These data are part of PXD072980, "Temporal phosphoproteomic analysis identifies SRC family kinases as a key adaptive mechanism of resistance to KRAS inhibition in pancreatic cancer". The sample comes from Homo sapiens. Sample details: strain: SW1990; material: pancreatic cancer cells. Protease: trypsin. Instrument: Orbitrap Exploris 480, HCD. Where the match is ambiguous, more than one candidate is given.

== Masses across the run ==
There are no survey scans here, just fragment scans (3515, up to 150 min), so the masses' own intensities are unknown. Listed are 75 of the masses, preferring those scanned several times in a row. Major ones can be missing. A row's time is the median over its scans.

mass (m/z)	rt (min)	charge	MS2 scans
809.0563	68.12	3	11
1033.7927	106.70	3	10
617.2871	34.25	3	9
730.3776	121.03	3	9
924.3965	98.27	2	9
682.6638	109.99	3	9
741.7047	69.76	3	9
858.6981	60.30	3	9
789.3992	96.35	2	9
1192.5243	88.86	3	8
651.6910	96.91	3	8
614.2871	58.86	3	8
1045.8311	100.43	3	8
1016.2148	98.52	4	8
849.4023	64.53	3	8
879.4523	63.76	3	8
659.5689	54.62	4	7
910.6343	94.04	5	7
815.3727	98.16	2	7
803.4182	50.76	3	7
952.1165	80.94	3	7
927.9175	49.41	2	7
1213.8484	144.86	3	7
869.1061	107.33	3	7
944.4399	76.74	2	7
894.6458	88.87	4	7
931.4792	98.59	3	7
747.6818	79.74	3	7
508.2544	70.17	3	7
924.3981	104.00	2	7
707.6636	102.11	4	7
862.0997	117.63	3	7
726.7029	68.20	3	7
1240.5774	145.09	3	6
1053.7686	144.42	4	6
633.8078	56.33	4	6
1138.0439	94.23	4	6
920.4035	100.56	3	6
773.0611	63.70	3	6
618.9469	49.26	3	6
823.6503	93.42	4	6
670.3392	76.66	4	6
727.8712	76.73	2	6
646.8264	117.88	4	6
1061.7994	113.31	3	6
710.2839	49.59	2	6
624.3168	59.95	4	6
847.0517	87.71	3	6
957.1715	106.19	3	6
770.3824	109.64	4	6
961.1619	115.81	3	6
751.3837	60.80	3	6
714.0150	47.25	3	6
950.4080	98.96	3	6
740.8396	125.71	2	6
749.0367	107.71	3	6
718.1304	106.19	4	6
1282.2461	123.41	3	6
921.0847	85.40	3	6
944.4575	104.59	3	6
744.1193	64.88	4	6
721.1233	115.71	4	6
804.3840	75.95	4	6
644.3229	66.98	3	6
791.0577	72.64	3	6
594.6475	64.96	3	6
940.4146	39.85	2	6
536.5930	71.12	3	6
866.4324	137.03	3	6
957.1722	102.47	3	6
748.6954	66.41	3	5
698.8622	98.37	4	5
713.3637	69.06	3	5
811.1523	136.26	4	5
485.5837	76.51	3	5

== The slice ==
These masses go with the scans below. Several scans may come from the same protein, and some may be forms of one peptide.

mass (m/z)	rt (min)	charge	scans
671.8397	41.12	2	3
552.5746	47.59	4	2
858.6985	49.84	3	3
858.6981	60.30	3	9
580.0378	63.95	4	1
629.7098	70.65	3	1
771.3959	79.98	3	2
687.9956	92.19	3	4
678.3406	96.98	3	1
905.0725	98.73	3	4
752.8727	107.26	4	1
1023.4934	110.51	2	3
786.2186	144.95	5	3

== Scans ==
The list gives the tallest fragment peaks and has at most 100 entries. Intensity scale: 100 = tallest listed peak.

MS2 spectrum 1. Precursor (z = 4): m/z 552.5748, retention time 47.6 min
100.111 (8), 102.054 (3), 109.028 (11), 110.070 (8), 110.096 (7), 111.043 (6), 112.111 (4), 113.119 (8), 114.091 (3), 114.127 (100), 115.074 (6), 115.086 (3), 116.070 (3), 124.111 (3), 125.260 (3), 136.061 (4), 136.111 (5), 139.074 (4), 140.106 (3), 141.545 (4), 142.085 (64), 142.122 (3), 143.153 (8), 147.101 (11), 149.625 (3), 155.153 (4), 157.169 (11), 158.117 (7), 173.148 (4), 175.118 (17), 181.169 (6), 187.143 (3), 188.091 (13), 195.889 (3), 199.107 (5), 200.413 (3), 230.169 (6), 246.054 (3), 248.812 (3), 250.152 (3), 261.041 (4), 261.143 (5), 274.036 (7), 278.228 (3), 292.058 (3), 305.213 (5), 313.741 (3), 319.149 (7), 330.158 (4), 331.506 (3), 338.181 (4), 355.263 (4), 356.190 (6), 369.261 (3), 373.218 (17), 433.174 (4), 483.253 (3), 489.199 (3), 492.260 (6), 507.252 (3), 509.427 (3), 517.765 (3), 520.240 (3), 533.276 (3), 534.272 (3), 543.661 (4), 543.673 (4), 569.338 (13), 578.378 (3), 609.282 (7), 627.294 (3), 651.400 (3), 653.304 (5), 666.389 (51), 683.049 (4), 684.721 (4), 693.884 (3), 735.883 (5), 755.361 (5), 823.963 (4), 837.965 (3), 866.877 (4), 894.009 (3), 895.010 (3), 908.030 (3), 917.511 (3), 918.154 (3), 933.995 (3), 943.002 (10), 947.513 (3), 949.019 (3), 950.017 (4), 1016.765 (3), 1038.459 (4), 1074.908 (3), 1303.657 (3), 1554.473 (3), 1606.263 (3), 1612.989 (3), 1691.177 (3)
Ranked matches:
- [+304.2071]-K[+304.2071]K[+304.2071]Y[+79.9663]EPPVPTR | 0.99
Assignments: y1 175.118 | y3 373.218 | y5 569.338 | y6 666.389 | y8 1038.459 | y9²⁺ 735.883 | b1²⁺ 369.261 | y3-NH3 356.190 | Imm-E 102.054 | whole tag 305.213

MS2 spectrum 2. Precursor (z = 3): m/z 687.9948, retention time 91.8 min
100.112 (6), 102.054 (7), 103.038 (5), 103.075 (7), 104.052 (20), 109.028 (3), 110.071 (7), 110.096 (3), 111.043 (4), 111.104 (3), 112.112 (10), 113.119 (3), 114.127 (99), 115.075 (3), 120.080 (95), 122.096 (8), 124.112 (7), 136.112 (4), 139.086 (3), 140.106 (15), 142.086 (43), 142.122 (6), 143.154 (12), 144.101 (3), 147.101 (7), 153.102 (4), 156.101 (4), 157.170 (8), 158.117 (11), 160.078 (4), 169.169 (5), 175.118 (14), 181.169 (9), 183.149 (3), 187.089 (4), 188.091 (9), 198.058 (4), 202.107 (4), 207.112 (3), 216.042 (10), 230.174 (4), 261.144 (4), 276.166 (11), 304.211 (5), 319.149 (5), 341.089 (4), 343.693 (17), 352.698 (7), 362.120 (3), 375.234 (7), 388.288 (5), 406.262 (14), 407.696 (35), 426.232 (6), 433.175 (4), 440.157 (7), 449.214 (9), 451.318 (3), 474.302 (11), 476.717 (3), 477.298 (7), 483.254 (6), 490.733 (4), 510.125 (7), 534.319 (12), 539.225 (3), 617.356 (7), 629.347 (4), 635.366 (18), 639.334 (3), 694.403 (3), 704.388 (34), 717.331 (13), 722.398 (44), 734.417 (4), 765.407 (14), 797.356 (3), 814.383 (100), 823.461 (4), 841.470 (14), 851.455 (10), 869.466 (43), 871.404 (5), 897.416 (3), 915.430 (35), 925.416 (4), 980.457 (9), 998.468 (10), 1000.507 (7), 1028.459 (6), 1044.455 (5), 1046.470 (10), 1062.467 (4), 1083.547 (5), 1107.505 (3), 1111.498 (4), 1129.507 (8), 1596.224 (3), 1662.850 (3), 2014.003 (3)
Ranked matches:
- [+304.2071]-TAGTSFMM[+15.9949]TPY[+79.9663]VVTR | 0.95
Assignments: y1 175.118 | y2 276.166 | y3 375.234 | y4 474.302 | y5 717.331 | y6 814.383 | y6²⁺ 407.696 | y7 915.430 | y8 1062.467 | b1 406.262 | b2 477.298 | b3 534.319 | b4 635.366 | b5 722.398 | b6 869.466 | b7 1000.507 | y6-NH3 797.356 | y7-H2O 897.416 | y7-H2O²⁺ 449.214 | y8-CH4SO 998.468 | y8-H2O 1044.455 | y9-CH4SO 1129.507 | b4-H2O 617.356 | b5-H2O 704.388 | b6-H2O 851.455 | b8-CH4SO 1083.547 | a5 694.403 | a6 841.470 | int(PY[+79.9663]) 341.089 | int(PY[+79.9663]V) 440.157 | int(PY[+79.9663]VV) 539.225 | Imm-M 104.052 | Imm-F 120.080 | Imm-Y(ph) 216.042

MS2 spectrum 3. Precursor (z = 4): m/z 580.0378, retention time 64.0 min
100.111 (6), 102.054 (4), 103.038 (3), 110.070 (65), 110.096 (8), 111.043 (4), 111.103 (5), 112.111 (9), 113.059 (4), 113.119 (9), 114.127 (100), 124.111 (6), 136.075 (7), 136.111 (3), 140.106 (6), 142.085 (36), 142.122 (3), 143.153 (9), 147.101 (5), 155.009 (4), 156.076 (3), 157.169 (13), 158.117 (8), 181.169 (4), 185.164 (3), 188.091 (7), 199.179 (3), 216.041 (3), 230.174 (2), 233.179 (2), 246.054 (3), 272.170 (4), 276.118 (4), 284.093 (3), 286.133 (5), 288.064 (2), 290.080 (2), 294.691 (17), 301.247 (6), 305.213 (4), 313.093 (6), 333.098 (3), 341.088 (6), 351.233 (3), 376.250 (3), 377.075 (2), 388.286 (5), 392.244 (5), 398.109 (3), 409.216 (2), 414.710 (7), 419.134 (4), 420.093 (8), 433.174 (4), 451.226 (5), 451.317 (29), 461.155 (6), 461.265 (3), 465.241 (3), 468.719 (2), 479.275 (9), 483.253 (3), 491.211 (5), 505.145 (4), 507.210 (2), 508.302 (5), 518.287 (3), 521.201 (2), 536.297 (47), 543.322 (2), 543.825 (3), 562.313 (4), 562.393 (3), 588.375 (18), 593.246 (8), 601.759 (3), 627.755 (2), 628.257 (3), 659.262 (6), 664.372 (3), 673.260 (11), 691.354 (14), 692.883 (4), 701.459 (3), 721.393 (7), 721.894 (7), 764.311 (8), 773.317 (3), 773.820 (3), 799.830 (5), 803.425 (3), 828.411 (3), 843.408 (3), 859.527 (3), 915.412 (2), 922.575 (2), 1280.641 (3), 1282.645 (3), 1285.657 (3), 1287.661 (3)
Ranked matches:
- [+304.2071]-AGEEHY[+79.9663]NC[+57.0215]ISALHK[+304.2071] | 0.99
Assignments: y1 451.317 | y2 588.375 | y2²⁺ 294.691 | y3 701.459 | y3²⁺ 351.233 | y5 859.527 | b1 376.250 | b3 562.313 | b4 691.354 | b5 828.411 | b5²⁺ 414.710 | b7²⁺ 593.246 | b8²⁺ 673.260 | b10²⁺ 773.317 | b10-H2O²⁺ 764.311 | b11-H2O²⁺ 799.830 | int(SALH) 409.216 | Imm-E 102.054 | Imm-H 110.070 | Imm-Y 136.075 | Imm-Y(ph) 216.041 | whole tag 305.213 | b10²⁺+i 773.820

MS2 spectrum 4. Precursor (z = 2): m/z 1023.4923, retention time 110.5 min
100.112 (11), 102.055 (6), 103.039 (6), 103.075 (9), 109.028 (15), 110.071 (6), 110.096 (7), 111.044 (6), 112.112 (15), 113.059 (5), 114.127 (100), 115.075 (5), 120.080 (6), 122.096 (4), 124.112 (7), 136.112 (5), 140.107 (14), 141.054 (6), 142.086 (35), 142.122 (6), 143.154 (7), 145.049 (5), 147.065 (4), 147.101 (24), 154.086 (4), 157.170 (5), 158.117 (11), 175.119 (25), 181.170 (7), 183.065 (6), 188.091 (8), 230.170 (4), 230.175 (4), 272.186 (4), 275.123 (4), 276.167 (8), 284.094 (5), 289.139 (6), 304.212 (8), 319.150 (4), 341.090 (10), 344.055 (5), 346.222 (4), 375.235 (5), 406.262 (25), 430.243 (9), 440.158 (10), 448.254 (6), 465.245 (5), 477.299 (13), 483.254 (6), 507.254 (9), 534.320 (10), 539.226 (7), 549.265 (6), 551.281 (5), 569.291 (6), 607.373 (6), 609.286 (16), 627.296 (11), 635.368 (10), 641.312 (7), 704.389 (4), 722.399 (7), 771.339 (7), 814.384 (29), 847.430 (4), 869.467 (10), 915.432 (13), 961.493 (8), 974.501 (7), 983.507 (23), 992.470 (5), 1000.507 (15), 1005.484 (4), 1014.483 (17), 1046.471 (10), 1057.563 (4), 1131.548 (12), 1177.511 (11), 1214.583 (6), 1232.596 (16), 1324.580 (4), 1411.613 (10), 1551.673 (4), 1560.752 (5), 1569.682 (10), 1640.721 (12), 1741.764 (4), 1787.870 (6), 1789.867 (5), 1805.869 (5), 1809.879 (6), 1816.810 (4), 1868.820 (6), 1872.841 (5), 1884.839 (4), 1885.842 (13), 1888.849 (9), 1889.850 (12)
Against scan 2, this peptide measures about 15.99 Da lighter. Recurring here: that scan's b5, b6, b7, y1, y2, y3, y6 and y7. Moved by the same mass: scan 2's y8 to 1046.471.
Ranked matches:
- [+304.2071]-TAGTSFMMTPY[+79.9663]VVTR | 0.99
Assignments: y1 175.119 | y2 276.167 | y3 375.235 | y6 814.384 | y7 915.432 | y8 1046.471 | y9 1177.511 | y10 1324.580 | y11 1411.613 | y13 1569.682 | y14 1640.721 | b1 406.262 | b2 477.299 | b3 534.320 | b4 635.368 | b5 722.399 | b6 869.467 | b7 1000.507 | b8 1131.548 | b9 1232.596 | y13-H2O 1551.673 | b5-H2O 704.389 | b9-H2O 1214.583 | a4 607.373 | prec-H3PO4²⁺ 974.501 | prec-H2O²⁺ 1014.483 | int(PY[+79.9663]V) 440.158 | int(PY[+79.9663]VV) 539.226 | Imm-F 120.080

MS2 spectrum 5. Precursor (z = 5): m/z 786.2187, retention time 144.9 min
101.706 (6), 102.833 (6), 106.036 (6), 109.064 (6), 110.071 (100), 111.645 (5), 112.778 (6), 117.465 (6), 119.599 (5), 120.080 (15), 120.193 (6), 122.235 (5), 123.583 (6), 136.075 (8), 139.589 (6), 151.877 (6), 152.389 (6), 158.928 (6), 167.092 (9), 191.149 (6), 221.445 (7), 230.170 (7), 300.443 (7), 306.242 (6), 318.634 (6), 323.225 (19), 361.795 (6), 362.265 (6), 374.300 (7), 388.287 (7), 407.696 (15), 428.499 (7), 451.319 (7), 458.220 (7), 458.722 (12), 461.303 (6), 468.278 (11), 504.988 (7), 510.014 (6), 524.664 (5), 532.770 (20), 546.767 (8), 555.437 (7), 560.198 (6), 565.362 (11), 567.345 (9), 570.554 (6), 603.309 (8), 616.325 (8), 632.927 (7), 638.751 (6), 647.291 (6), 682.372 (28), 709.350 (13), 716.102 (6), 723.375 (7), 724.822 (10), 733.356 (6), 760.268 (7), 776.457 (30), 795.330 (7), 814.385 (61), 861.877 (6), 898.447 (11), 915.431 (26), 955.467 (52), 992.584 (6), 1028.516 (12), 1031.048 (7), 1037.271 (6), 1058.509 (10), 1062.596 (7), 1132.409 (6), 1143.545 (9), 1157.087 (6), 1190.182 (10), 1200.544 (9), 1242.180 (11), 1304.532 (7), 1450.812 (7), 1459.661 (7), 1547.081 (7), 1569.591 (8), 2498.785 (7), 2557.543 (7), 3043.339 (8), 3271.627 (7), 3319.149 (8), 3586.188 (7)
Ranked matches:
- [+304.2071]-YVDSEGHLY[+79.9663]TVPIREQGNIYK[+304.2071]PNNK[+304.2071] | 0.80
- [+304.2071]-YVDSEGHLYTVPIREQGNIY[+79.9663]K[+304.2071]PNNK[+304.2071] | 0.05
Assignments, taking the likeliest candidate: y1 451.319 | y2 565.362 | y4 776.457 | b1 468.278 | b2 567.345 | b3 682.372 | b5 898.447 | b6 955.467 | b7²⁺ 546.767 | b8²⁺ 603.309 | b9²⁺ 724.822 | Imm-H 110.071 | Imm-Y 136.075

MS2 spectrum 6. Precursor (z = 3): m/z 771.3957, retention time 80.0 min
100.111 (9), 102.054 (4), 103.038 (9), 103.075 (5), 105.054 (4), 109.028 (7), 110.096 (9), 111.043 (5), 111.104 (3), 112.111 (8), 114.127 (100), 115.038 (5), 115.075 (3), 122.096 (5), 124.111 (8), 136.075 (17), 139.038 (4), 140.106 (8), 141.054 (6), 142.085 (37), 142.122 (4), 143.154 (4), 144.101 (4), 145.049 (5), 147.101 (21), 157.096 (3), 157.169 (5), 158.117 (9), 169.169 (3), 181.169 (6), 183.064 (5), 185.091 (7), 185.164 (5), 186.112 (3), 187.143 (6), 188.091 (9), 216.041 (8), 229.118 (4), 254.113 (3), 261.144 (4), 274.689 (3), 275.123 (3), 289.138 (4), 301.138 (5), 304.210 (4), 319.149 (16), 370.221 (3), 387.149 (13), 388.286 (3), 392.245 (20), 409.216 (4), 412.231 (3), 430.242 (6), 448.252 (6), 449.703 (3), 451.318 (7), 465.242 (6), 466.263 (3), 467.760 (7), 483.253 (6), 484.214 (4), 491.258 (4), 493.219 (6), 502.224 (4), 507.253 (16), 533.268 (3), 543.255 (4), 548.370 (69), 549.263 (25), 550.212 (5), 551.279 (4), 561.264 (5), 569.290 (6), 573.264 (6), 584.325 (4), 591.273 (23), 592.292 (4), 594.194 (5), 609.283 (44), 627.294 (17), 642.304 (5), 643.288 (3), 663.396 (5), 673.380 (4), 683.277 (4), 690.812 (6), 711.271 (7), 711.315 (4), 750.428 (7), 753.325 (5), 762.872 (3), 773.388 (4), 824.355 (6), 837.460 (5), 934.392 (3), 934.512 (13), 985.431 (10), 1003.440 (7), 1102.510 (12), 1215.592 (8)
Ranked matches:
- [+304.2071]-SPPSY[+79.9663]SVLYPSSDPK[+304.2071] | 0.99
Assignments: y1 451.318 | y2 548.370 | y2²⁺ 274.689 | y3 663.396 | y4 750.428 | y5 837.460 | y6 934.512 | y6²⁺ 467.760 | b1 392.245 | b4 673.380 | b6 1003.440 | b7 1102.510 | b8 1215.592 | b6-H2O 985.431 | int(PSSD) 387.149 | int(PPSY[+79.9663]SV) 711.271 | Imm-Y 136.075 | Imm-Y(ph) 216.041

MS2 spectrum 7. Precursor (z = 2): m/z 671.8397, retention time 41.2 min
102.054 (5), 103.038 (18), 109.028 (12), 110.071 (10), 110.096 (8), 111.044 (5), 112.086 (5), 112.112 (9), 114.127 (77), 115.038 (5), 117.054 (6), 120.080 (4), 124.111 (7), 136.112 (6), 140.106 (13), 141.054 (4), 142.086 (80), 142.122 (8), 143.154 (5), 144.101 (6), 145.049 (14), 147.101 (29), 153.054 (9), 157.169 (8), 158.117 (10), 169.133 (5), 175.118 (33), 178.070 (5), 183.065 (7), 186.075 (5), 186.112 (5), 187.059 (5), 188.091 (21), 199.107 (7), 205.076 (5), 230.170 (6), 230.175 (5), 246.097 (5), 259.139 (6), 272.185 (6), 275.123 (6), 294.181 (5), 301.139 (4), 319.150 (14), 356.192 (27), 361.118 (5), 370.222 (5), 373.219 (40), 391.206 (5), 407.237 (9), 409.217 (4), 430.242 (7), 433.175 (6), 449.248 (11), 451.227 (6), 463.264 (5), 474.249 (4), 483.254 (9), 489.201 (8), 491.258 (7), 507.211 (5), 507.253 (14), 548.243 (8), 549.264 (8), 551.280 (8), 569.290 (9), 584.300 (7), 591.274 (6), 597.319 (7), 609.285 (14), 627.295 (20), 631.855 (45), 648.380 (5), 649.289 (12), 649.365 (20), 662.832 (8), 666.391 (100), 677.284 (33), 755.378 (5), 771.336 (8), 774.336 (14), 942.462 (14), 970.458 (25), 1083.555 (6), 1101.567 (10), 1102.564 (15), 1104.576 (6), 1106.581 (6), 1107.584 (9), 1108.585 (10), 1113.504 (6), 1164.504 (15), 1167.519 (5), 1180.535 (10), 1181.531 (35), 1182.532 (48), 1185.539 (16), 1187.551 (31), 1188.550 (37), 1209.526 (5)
Compared with scan 1, the neutral mass is about 864.61 Da lighter. The peaks in common include that scan's y1, y3 and y6.
Ranked matches:
- [+304.2071]-Y[+79.9663]EPPVPTR | 0.99
Assignments: y1 175.118 | y3 373.219 | y6 666.391 | b1 548.243 | b2 677.284 | b3 774.336 | b5 970.458 | y2-NH3 259.139 | y3-NH3 356.192 | y6-H2O 648.380 | y6-NH3 649.365 | a2 649.289 | a5 942.462 | prec-H2O²⁺ 662.832 | int(PPV) 294.181 | Imm-E 102.054 | Imm-R-NH3 112.086

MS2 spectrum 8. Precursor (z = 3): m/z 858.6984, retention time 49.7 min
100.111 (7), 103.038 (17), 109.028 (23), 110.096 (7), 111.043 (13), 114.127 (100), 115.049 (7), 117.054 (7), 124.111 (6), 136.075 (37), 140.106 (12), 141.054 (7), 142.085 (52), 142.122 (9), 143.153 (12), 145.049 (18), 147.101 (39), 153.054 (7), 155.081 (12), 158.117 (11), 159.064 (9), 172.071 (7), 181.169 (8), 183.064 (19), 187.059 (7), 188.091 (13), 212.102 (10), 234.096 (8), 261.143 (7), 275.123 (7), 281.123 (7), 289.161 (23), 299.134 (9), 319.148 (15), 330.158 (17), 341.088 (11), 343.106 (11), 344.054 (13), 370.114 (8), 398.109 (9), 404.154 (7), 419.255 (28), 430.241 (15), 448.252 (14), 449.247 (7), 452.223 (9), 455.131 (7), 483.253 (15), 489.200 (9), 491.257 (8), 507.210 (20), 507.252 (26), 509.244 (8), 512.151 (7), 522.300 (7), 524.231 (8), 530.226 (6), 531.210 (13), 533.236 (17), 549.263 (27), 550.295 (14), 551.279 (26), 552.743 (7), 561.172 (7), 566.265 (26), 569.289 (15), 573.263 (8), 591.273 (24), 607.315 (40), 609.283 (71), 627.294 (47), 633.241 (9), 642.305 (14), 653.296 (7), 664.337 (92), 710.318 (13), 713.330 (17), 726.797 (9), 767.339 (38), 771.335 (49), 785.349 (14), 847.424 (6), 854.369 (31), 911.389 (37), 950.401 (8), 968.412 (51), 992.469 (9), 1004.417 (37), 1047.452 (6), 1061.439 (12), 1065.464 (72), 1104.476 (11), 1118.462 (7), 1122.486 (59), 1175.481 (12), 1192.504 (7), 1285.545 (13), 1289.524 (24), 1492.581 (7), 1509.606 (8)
Ranked matches:
- [+304.2071]-NMGGPY[+79.9663]GGGNYGPGGSGGSGGYGGR | 0.99
Assignments: y3 289.161 | y4 452.223 | y5 509.244 | y6 566.265 | y7 653.296 | y8 710.318 | y9 767.339 | y10 854.369 | y11 911.389 | y12 968.412 | y13 1065.464 | y13²⁺ 533.236 | y14 1122.486 | y15 1285.545 | b1 419.255 | b2 550.295 | b3 607.315 | b4 664.337 | b6 1004.417 | b7 1061.439 | b8 1118.462 | b9 1175.481 | b10 1289.524 | b12 1509.606 | y6-NH3²⁺ 275.123 | y12-H2O 950.401 | y13-H2O 1047.452 | y13-H2O²⁺ 524.231 | y14-H2O 1104.476 | y14-H2O²⁺ 552.743 | b12-NH3 1492.581 | a2 522.300 | int(GG) 115.049 | int(GP) 155.081 | int(GN) 172.071 | int(GGP) 212.102 | int(PGGS) 299.134 | int(PY[+79.9663]) 341.088 | int(GPY[+79.9663]) 398.109 | int(GGPY[+79.9663]) 455.131 | int(PY[+79.9663]GGG) 512.151 | Imm-Y 136.075

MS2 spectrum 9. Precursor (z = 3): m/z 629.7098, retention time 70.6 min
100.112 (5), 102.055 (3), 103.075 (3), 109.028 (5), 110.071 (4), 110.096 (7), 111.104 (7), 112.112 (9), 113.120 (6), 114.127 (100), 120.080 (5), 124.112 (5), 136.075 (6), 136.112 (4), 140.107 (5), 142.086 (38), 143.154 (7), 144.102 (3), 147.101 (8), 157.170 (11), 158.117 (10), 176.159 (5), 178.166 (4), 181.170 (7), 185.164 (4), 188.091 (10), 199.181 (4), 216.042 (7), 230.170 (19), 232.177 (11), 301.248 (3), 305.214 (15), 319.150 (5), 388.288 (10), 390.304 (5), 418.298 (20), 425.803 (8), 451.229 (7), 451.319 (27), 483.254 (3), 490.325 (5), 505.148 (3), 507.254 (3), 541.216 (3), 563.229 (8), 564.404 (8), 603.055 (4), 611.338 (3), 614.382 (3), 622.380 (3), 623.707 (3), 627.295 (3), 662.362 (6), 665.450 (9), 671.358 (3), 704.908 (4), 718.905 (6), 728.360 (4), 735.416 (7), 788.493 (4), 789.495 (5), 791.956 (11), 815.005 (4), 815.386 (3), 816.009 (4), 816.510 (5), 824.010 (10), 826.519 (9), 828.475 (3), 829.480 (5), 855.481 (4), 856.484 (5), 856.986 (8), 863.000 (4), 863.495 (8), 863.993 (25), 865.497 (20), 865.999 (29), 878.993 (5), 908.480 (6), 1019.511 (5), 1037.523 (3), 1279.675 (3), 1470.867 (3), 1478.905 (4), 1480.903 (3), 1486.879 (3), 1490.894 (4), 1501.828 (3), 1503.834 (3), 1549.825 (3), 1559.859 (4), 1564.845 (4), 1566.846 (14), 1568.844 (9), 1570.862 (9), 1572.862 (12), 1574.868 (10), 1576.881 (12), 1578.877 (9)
Ranked matches:
- [+304.2071]-LK[+304.2071]EY[+79.9663]TIK[+304.2071] | 0.99
Assignments: y1 451.319 | y2 564.404 | y3 665.450 | y4 908.480 | y5 1037.523 | y6²⁺ 735.416 | b1 418.298 | b2²⁺ 425.803 | b3²⁺ 490.325 | b5²⁺ 662.362 | b6²⁺ 718.905 | y5-H2O 1019.511 | a1 390.304 | prec-H2O³⁺ 623.707 | Imm-E 102.055 | Imm-Y 136.075 | Imm-Y(ph) 216.042 | whole tag 305.214

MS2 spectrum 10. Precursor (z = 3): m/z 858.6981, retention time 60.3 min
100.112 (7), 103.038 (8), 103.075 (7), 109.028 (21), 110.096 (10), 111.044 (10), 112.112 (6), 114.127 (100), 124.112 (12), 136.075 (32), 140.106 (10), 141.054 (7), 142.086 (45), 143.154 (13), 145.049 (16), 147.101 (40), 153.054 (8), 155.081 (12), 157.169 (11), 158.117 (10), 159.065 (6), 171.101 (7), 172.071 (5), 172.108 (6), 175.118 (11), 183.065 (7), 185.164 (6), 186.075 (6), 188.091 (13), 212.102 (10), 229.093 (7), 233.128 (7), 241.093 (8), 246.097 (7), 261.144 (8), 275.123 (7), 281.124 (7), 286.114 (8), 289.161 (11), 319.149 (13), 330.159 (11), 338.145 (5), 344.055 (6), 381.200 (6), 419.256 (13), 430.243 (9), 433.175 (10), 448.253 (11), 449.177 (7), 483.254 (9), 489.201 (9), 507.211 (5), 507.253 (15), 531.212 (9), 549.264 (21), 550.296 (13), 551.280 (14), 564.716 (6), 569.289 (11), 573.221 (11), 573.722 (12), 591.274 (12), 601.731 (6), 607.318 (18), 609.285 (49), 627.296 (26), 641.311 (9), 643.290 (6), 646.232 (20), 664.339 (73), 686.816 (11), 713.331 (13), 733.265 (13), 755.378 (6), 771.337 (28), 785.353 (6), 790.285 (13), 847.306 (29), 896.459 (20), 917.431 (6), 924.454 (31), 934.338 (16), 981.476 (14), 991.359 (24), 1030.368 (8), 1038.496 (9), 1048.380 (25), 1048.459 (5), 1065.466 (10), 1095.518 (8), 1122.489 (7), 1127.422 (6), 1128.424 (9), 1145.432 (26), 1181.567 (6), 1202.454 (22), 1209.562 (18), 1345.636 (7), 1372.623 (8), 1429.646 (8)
The same precursor as scan 8, but 11 min later. A modification may sit on another residue here, which would move the fragments between the two sites. Recurring here: that scan's b1, b2, b3, b4 and y3.
Ranked matches:
- [+304.2071]-NMGGPYGGGNYGPGGSGGSGGY[+79.9663]GGR | 0.99
Assignments: y1 175.118 | y3 289.161 | y6 646.232 | y7 733.265 | y8 790.285 | y9 847.306 | y10 934.338 | y11 991.359 | y12 1048.380 | y13 1145.432 | y13²⁺ 573.221 | y14 1202.454 | y14²⁺ 601.731 | b1 419.256 | b2 550.296 | b3 607.318 | b4 664.339 | b6 924.454 | b7 981.476 | b8 1038.496 | b9 1095.518 | b10 1209.562 | b11 1372.623 | b12 1429.646 | y12-H2O 1030.368 | y13-H2O 1127.422 | a6 896.459 | a10 1181.567 | int(GGG) 172.071 | int(GGP) 212.102 | int(GGN) 229.093 | int(GGGN) 286.114 | Imm-Y 136.075 | y13²⁺+i 573.722

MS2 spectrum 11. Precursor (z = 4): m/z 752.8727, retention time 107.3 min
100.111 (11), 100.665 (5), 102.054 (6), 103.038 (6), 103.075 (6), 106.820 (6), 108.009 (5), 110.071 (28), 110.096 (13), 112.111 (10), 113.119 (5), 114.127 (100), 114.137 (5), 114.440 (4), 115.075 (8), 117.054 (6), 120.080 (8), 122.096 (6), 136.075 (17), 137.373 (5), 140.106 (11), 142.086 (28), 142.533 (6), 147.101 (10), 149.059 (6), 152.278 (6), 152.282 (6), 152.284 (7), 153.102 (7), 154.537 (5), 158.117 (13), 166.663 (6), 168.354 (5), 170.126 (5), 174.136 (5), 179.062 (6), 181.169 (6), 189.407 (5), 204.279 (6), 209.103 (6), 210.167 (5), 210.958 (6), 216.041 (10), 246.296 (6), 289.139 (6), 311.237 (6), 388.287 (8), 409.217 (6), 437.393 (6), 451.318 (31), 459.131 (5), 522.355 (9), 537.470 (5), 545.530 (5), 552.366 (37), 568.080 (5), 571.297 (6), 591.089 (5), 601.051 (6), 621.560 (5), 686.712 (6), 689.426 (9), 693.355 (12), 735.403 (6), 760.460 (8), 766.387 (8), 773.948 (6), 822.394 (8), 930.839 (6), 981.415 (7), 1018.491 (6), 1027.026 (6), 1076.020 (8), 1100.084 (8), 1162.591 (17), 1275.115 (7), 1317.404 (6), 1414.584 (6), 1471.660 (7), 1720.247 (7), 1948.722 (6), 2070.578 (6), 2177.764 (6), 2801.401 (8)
Ranked matches:
- [+304.2071]-AMADELS[+79.9663]EK[+304.2071]QVY[+79.9663]DAHTK[+304.2071] | 0.90
Assignments: y1 451.318 | y2 552.366 | y3 689.426 | y4 760.460 | b4 693.355 | b5 822.394 | b13-H3PO4²⁺ 1076.020 | Imm-E 102.054 | Imm-H 110.071 | Imm-Y 136.075 | Imm-Y(ph) 216.041

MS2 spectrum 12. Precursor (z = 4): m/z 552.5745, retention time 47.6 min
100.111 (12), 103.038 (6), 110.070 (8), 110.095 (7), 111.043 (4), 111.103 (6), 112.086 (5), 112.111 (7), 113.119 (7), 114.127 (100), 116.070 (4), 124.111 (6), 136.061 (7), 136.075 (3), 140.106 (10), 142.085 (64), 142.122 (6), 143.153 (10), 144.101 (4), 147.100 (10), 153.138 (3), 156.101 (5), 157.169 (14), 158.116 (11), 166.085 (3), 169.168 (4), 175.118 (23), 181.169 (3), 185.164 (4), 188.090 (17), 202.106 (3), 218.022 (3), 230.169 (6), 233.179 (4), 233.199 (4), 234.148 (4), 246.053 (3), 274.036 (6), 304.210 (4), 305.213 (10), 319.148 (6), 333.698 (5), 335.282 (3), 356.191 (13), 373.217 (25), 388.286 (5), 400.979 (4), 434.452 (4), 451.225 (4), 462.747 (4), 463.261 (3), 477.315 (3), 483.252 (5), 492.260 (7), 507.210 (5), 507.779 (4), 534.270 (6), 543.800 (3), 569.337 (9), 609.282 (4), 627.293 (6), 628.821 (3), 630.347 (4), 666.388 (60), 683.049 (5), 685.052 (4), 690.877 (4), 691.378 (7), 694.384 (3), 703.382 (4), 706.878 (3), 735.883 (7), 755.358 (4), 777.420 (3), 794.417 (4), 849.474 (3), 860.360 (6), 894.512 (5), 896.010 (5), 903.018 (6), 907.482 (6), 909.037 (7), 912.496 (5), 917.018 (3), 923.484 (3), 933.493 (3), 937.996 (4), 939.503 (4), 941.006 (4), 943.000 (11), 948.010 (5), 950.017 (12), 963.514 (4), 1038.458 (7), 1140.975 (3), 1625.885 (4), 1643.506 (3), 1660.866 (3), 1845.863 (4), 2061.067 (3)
Same precursor as scan 1 and at about the same time. Recurring here: that scan's y1, y3, y5, y6, y8 and y9²⁺.
Ranked matches:
- [+304.2071]-K[+304.2071]K[+304.2071]Y[+79.9663]EPPVPTR | 0.99
Assignments: y1 175.118 | y3 373.217 | y5 569.337 | y6 666.388 | y6²⁺ 333.698 | y8 1038.458 | y9²⁺ 735.883 | y3-NH3 356.191 | y7-H2O 777.420 | Imm-R-NH3 112.086 | Imm-Y 136.075 | whole tag 305.213

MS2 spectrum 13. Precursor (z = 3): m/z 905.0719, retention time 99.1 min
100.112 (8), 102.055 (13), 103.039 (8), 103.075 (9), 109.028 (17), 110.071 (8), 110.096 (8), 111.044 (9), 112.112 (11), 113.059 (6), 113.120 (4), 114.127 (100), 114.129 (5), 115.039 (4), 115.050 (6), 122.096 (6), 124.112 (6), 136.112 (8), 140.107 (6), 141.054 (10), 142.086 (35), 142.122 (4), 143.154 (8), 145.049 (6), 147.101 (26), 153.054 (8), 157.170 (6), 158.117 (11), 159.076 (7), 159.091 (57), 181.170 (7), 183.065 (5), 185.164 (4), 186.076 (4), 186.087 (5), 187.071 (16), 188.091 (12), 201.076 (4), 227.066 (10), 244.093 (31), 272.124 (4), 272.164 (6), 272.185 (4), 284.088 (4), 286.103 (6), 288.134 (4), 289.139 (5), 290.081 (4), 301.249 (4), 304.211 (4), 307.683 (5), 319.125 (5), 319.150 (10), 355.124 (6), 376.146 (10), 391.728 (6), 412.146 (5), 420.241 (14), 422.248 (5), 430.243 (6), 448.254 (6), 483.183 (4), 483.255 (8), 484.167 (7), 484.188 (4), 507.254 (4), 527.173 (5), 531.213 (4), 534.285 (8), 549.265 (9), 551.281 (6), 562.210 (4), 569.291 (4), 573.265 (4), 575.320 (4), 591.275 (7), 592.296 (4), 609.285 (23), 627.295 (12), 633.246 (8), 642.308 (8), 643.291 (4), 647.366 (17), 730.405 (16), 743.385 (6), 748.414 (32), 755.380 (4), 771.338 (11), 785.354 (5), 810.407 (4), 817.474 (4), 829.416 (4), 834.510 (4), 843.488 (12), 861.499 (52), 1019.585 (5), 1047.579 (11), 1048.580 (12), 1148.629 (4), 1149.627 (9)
Ranked matches:
- [+304.2071]-DNLTLWTSDTQGDEAEAGEGGEN | 0.99
Assignments: y3 319.125 | y4 376.146 | y6 562.210 | y7 633.246 | b1 420.241 | b2 534.285 | b3 647.366 | b4 748.414 | b5 861.499 | b6 1047.579 | b7 1148.629 | y1-H2O 115.050 | y2-H2O 244.093 | b4-H2O 730.405 | b5-H2O 843.488 | a6 1019.585 | int(AEA) 272.124 | Imm-E 102.055 | Imm-W 159.091 | b6+i 1048.580

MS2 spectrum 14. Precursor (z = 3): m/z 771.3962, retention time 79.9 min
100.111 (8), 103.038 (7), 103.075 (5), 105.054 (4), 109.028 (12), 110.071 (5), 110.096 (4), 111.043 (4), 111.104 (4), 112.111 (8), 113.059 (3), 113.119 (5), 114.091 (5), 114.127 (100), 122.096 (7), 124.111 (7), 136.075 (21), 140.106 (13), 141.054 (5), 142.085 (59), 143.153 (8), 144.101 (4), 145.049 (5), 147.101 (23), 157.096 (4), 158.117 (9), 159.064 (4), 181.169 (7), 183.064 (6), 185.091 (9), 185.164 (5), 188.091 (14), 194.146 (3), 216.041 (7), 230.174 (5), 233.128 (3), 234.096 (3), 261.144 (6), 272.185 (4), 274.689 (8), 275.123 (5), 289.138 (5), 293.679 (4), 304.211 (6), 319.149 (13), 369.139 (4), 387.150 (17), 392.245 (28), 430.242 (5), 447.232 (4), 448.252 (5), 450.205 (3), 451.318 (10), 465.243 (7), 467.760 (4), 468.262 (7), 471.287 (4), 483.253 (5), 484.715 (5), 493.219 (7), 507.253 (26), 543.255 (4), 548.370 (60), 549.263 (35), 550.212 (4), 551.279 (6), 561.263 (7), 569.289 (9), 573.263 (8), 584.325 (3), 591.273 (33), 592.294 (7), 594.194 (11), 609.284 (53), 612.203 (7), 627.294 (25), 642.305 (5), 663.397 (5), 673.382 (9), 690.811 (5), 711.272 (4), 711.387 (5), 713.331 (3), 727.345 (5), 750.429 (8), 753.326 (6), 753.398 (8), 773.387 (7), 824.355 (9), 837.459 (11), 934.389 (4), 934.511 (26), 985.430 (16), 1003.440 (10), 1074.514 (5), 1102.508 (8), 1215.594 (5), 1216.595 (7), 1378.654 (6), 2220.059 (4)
The same precursor as scan 6 and at about the same time. The peaks in common include scan 6's y1, y2, y2²⁺, y3, y4, y5, y6 and y6²⁺.
Ranked matches:
- [+304.2071]-SPPSY[+79.9663]SVLYPSSDPK[+304.2071] | 0.99
Assignments: y1 451.318 | y2 548.370 | y2²⁺ 274.689 | y3 663.397 | y4 750.429 | y5 837.459 | y6 934.511 | y6²⁺ 467.760 | b1 392.245 | b4 673.382 | b6 1003.440 | b7 1102.508 | b8 1215.594 | b9 1378.654 | b2-H2O 471.287 | b6-H2O 985.430 | a7 1074.514 | int(PSSD) 387.150 | int(PPSY[+79.9663]S) 612.203 | int(PPSY[+79.9663]SV) 711.272 | Imm-Y 136.075 | Imm-Y(ph) 216.041

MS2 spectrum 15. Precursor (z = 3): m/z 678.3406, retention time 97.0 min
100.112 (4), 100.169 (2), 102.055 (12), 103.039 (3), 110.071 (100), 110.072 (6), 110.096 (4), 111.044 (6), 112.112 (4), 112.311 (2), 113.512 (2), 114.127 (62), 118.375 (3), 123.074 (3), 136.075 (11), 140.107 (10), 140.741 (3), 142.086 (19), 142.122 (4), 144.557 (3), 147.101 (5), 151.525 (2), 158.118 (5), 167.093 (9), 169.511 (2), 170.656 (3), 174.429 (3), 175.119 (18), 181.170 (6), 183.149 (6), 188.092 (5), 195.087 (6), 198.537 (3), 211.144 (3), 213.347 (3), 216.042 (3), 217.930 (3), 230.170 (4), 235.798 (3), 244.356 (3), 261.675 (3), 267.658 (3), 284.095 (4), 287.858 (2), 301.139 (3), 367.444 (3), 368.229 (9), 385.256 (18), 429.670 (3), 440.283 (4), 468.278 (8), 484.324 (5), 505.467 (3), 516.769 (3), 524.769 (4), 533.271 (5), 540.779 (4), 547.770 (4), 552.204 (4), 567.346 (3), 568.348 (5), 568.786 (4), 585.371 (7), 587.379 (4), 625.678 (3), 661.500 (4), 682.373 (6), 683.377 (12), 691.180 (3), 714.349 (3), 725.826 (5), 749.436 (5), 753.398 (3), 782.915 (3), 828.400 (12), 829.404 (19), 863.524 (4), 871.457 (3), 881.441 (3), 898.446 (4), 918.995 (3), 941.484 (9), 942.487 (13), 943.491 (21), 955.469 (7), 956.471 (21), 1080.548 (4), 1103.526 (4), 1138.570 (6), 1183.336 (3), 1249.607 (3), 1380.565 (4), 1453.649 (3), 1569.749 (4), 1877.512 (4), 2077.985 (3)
Ranked matches:
- [+304.2071]-YVDSEGHLY[+79.9663]TVPIR | 0.99
Assignments: y1 175.119 | y3 385.256 | y4 484.324 | y5 585.371 | y6 828.400 | y7 941.484 | b1 468.278 | b2 567.346 | b3 682.373 | b5 898.446 | b6 955.469 | y3-NH3 368.229 | y5-NH3 568.348 | a1 440.283 | Imm-E 102.055 | Imm-H 110.071 | Imm-Y 136.075 | Imm-Y(ph) 216.042

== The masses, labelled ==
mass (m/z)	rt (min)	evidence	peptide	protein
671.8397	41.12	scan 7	[+304.2071]-Y[+79.9663]EPPVPTR	PSMC1
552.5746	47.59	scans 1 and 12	[+304.2071]-K[+304.2071]K[+304.2071]Y[+79.9663]EPPVPTR	PSMC1
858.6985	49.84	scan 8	[+304.2071]-NMGGPY[+79.9663]GGGNYGPGGSGGSGGYGGR	HNRNPA2B1
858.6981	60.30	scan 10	[+304.2071]-NMGGPYGGGNYGPGGSGGSGGY[+79.9663]GGR	HNRNPA2B1
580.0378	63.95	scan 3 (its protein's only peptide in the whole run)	[+304.2071]-AGEEHY[+79.9663]NC[+57.0215]ISALHK[+304.2071]	WRNIP1 (rests on one peptide)
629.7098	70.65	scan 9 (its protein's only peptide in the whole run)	[+304.2071]-LK[+304.2071]EY[+79.9663]TIK[+304.2071]	DAPK3 (rests on one peptide)
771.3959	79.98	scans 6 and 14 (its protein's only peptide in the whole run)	[+304.2071]-SPPSY[+79.9663]SVLYPSSDPK[+304.2071]	SYNPO (rests on one peptide)
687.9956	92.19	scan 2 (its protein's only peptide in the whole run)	[+304.2071]-TAGTSFMM[+15.9949]TPY[+79.9663]VVTR	MAPK8 (or a close relative) (rests on one peptide)
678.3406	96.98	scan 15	[+304.2071]-YVDSEGHLY[+79.9663]TVPIR	CAV1
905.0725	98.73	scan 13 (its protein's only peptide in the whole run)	[+304.2071]-DNLTLWTSDTQGDEAEAGEGGEN	YWHAZ (rests on one peptide)
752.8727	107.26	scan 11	[+304.2071]-AMADELS[+79.9663]EK[+304.2071]QVY[+79.9663]DAHTK[+304.2071]	CAV1
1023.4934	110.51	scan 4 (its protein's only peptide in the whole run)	[+304.2071]-TAGTSFMMTPY[+79.9663]VVTR	MAPK8 (or a close relative) (rests on one peptide)
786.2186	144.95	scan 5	[+304.2071]-YVDSEGHLY[+79.9663]TVPIREQGNIYK[+304.2071]PNNK[+304.2071] (site uncertain)	CAV1

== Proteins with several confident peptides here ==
- Scans 1, 7 and 12: 2 peptides of 26S proteasome regulatory subunit 4 (PSMC1, P62191). These scans cover residues 23-32 of its 440 residues.
- Scans 5, 11 and 15: 3 peptides of Caveolin-1 (CAV1, Q03135). These scans cover residues 6-47 of its 178 residues.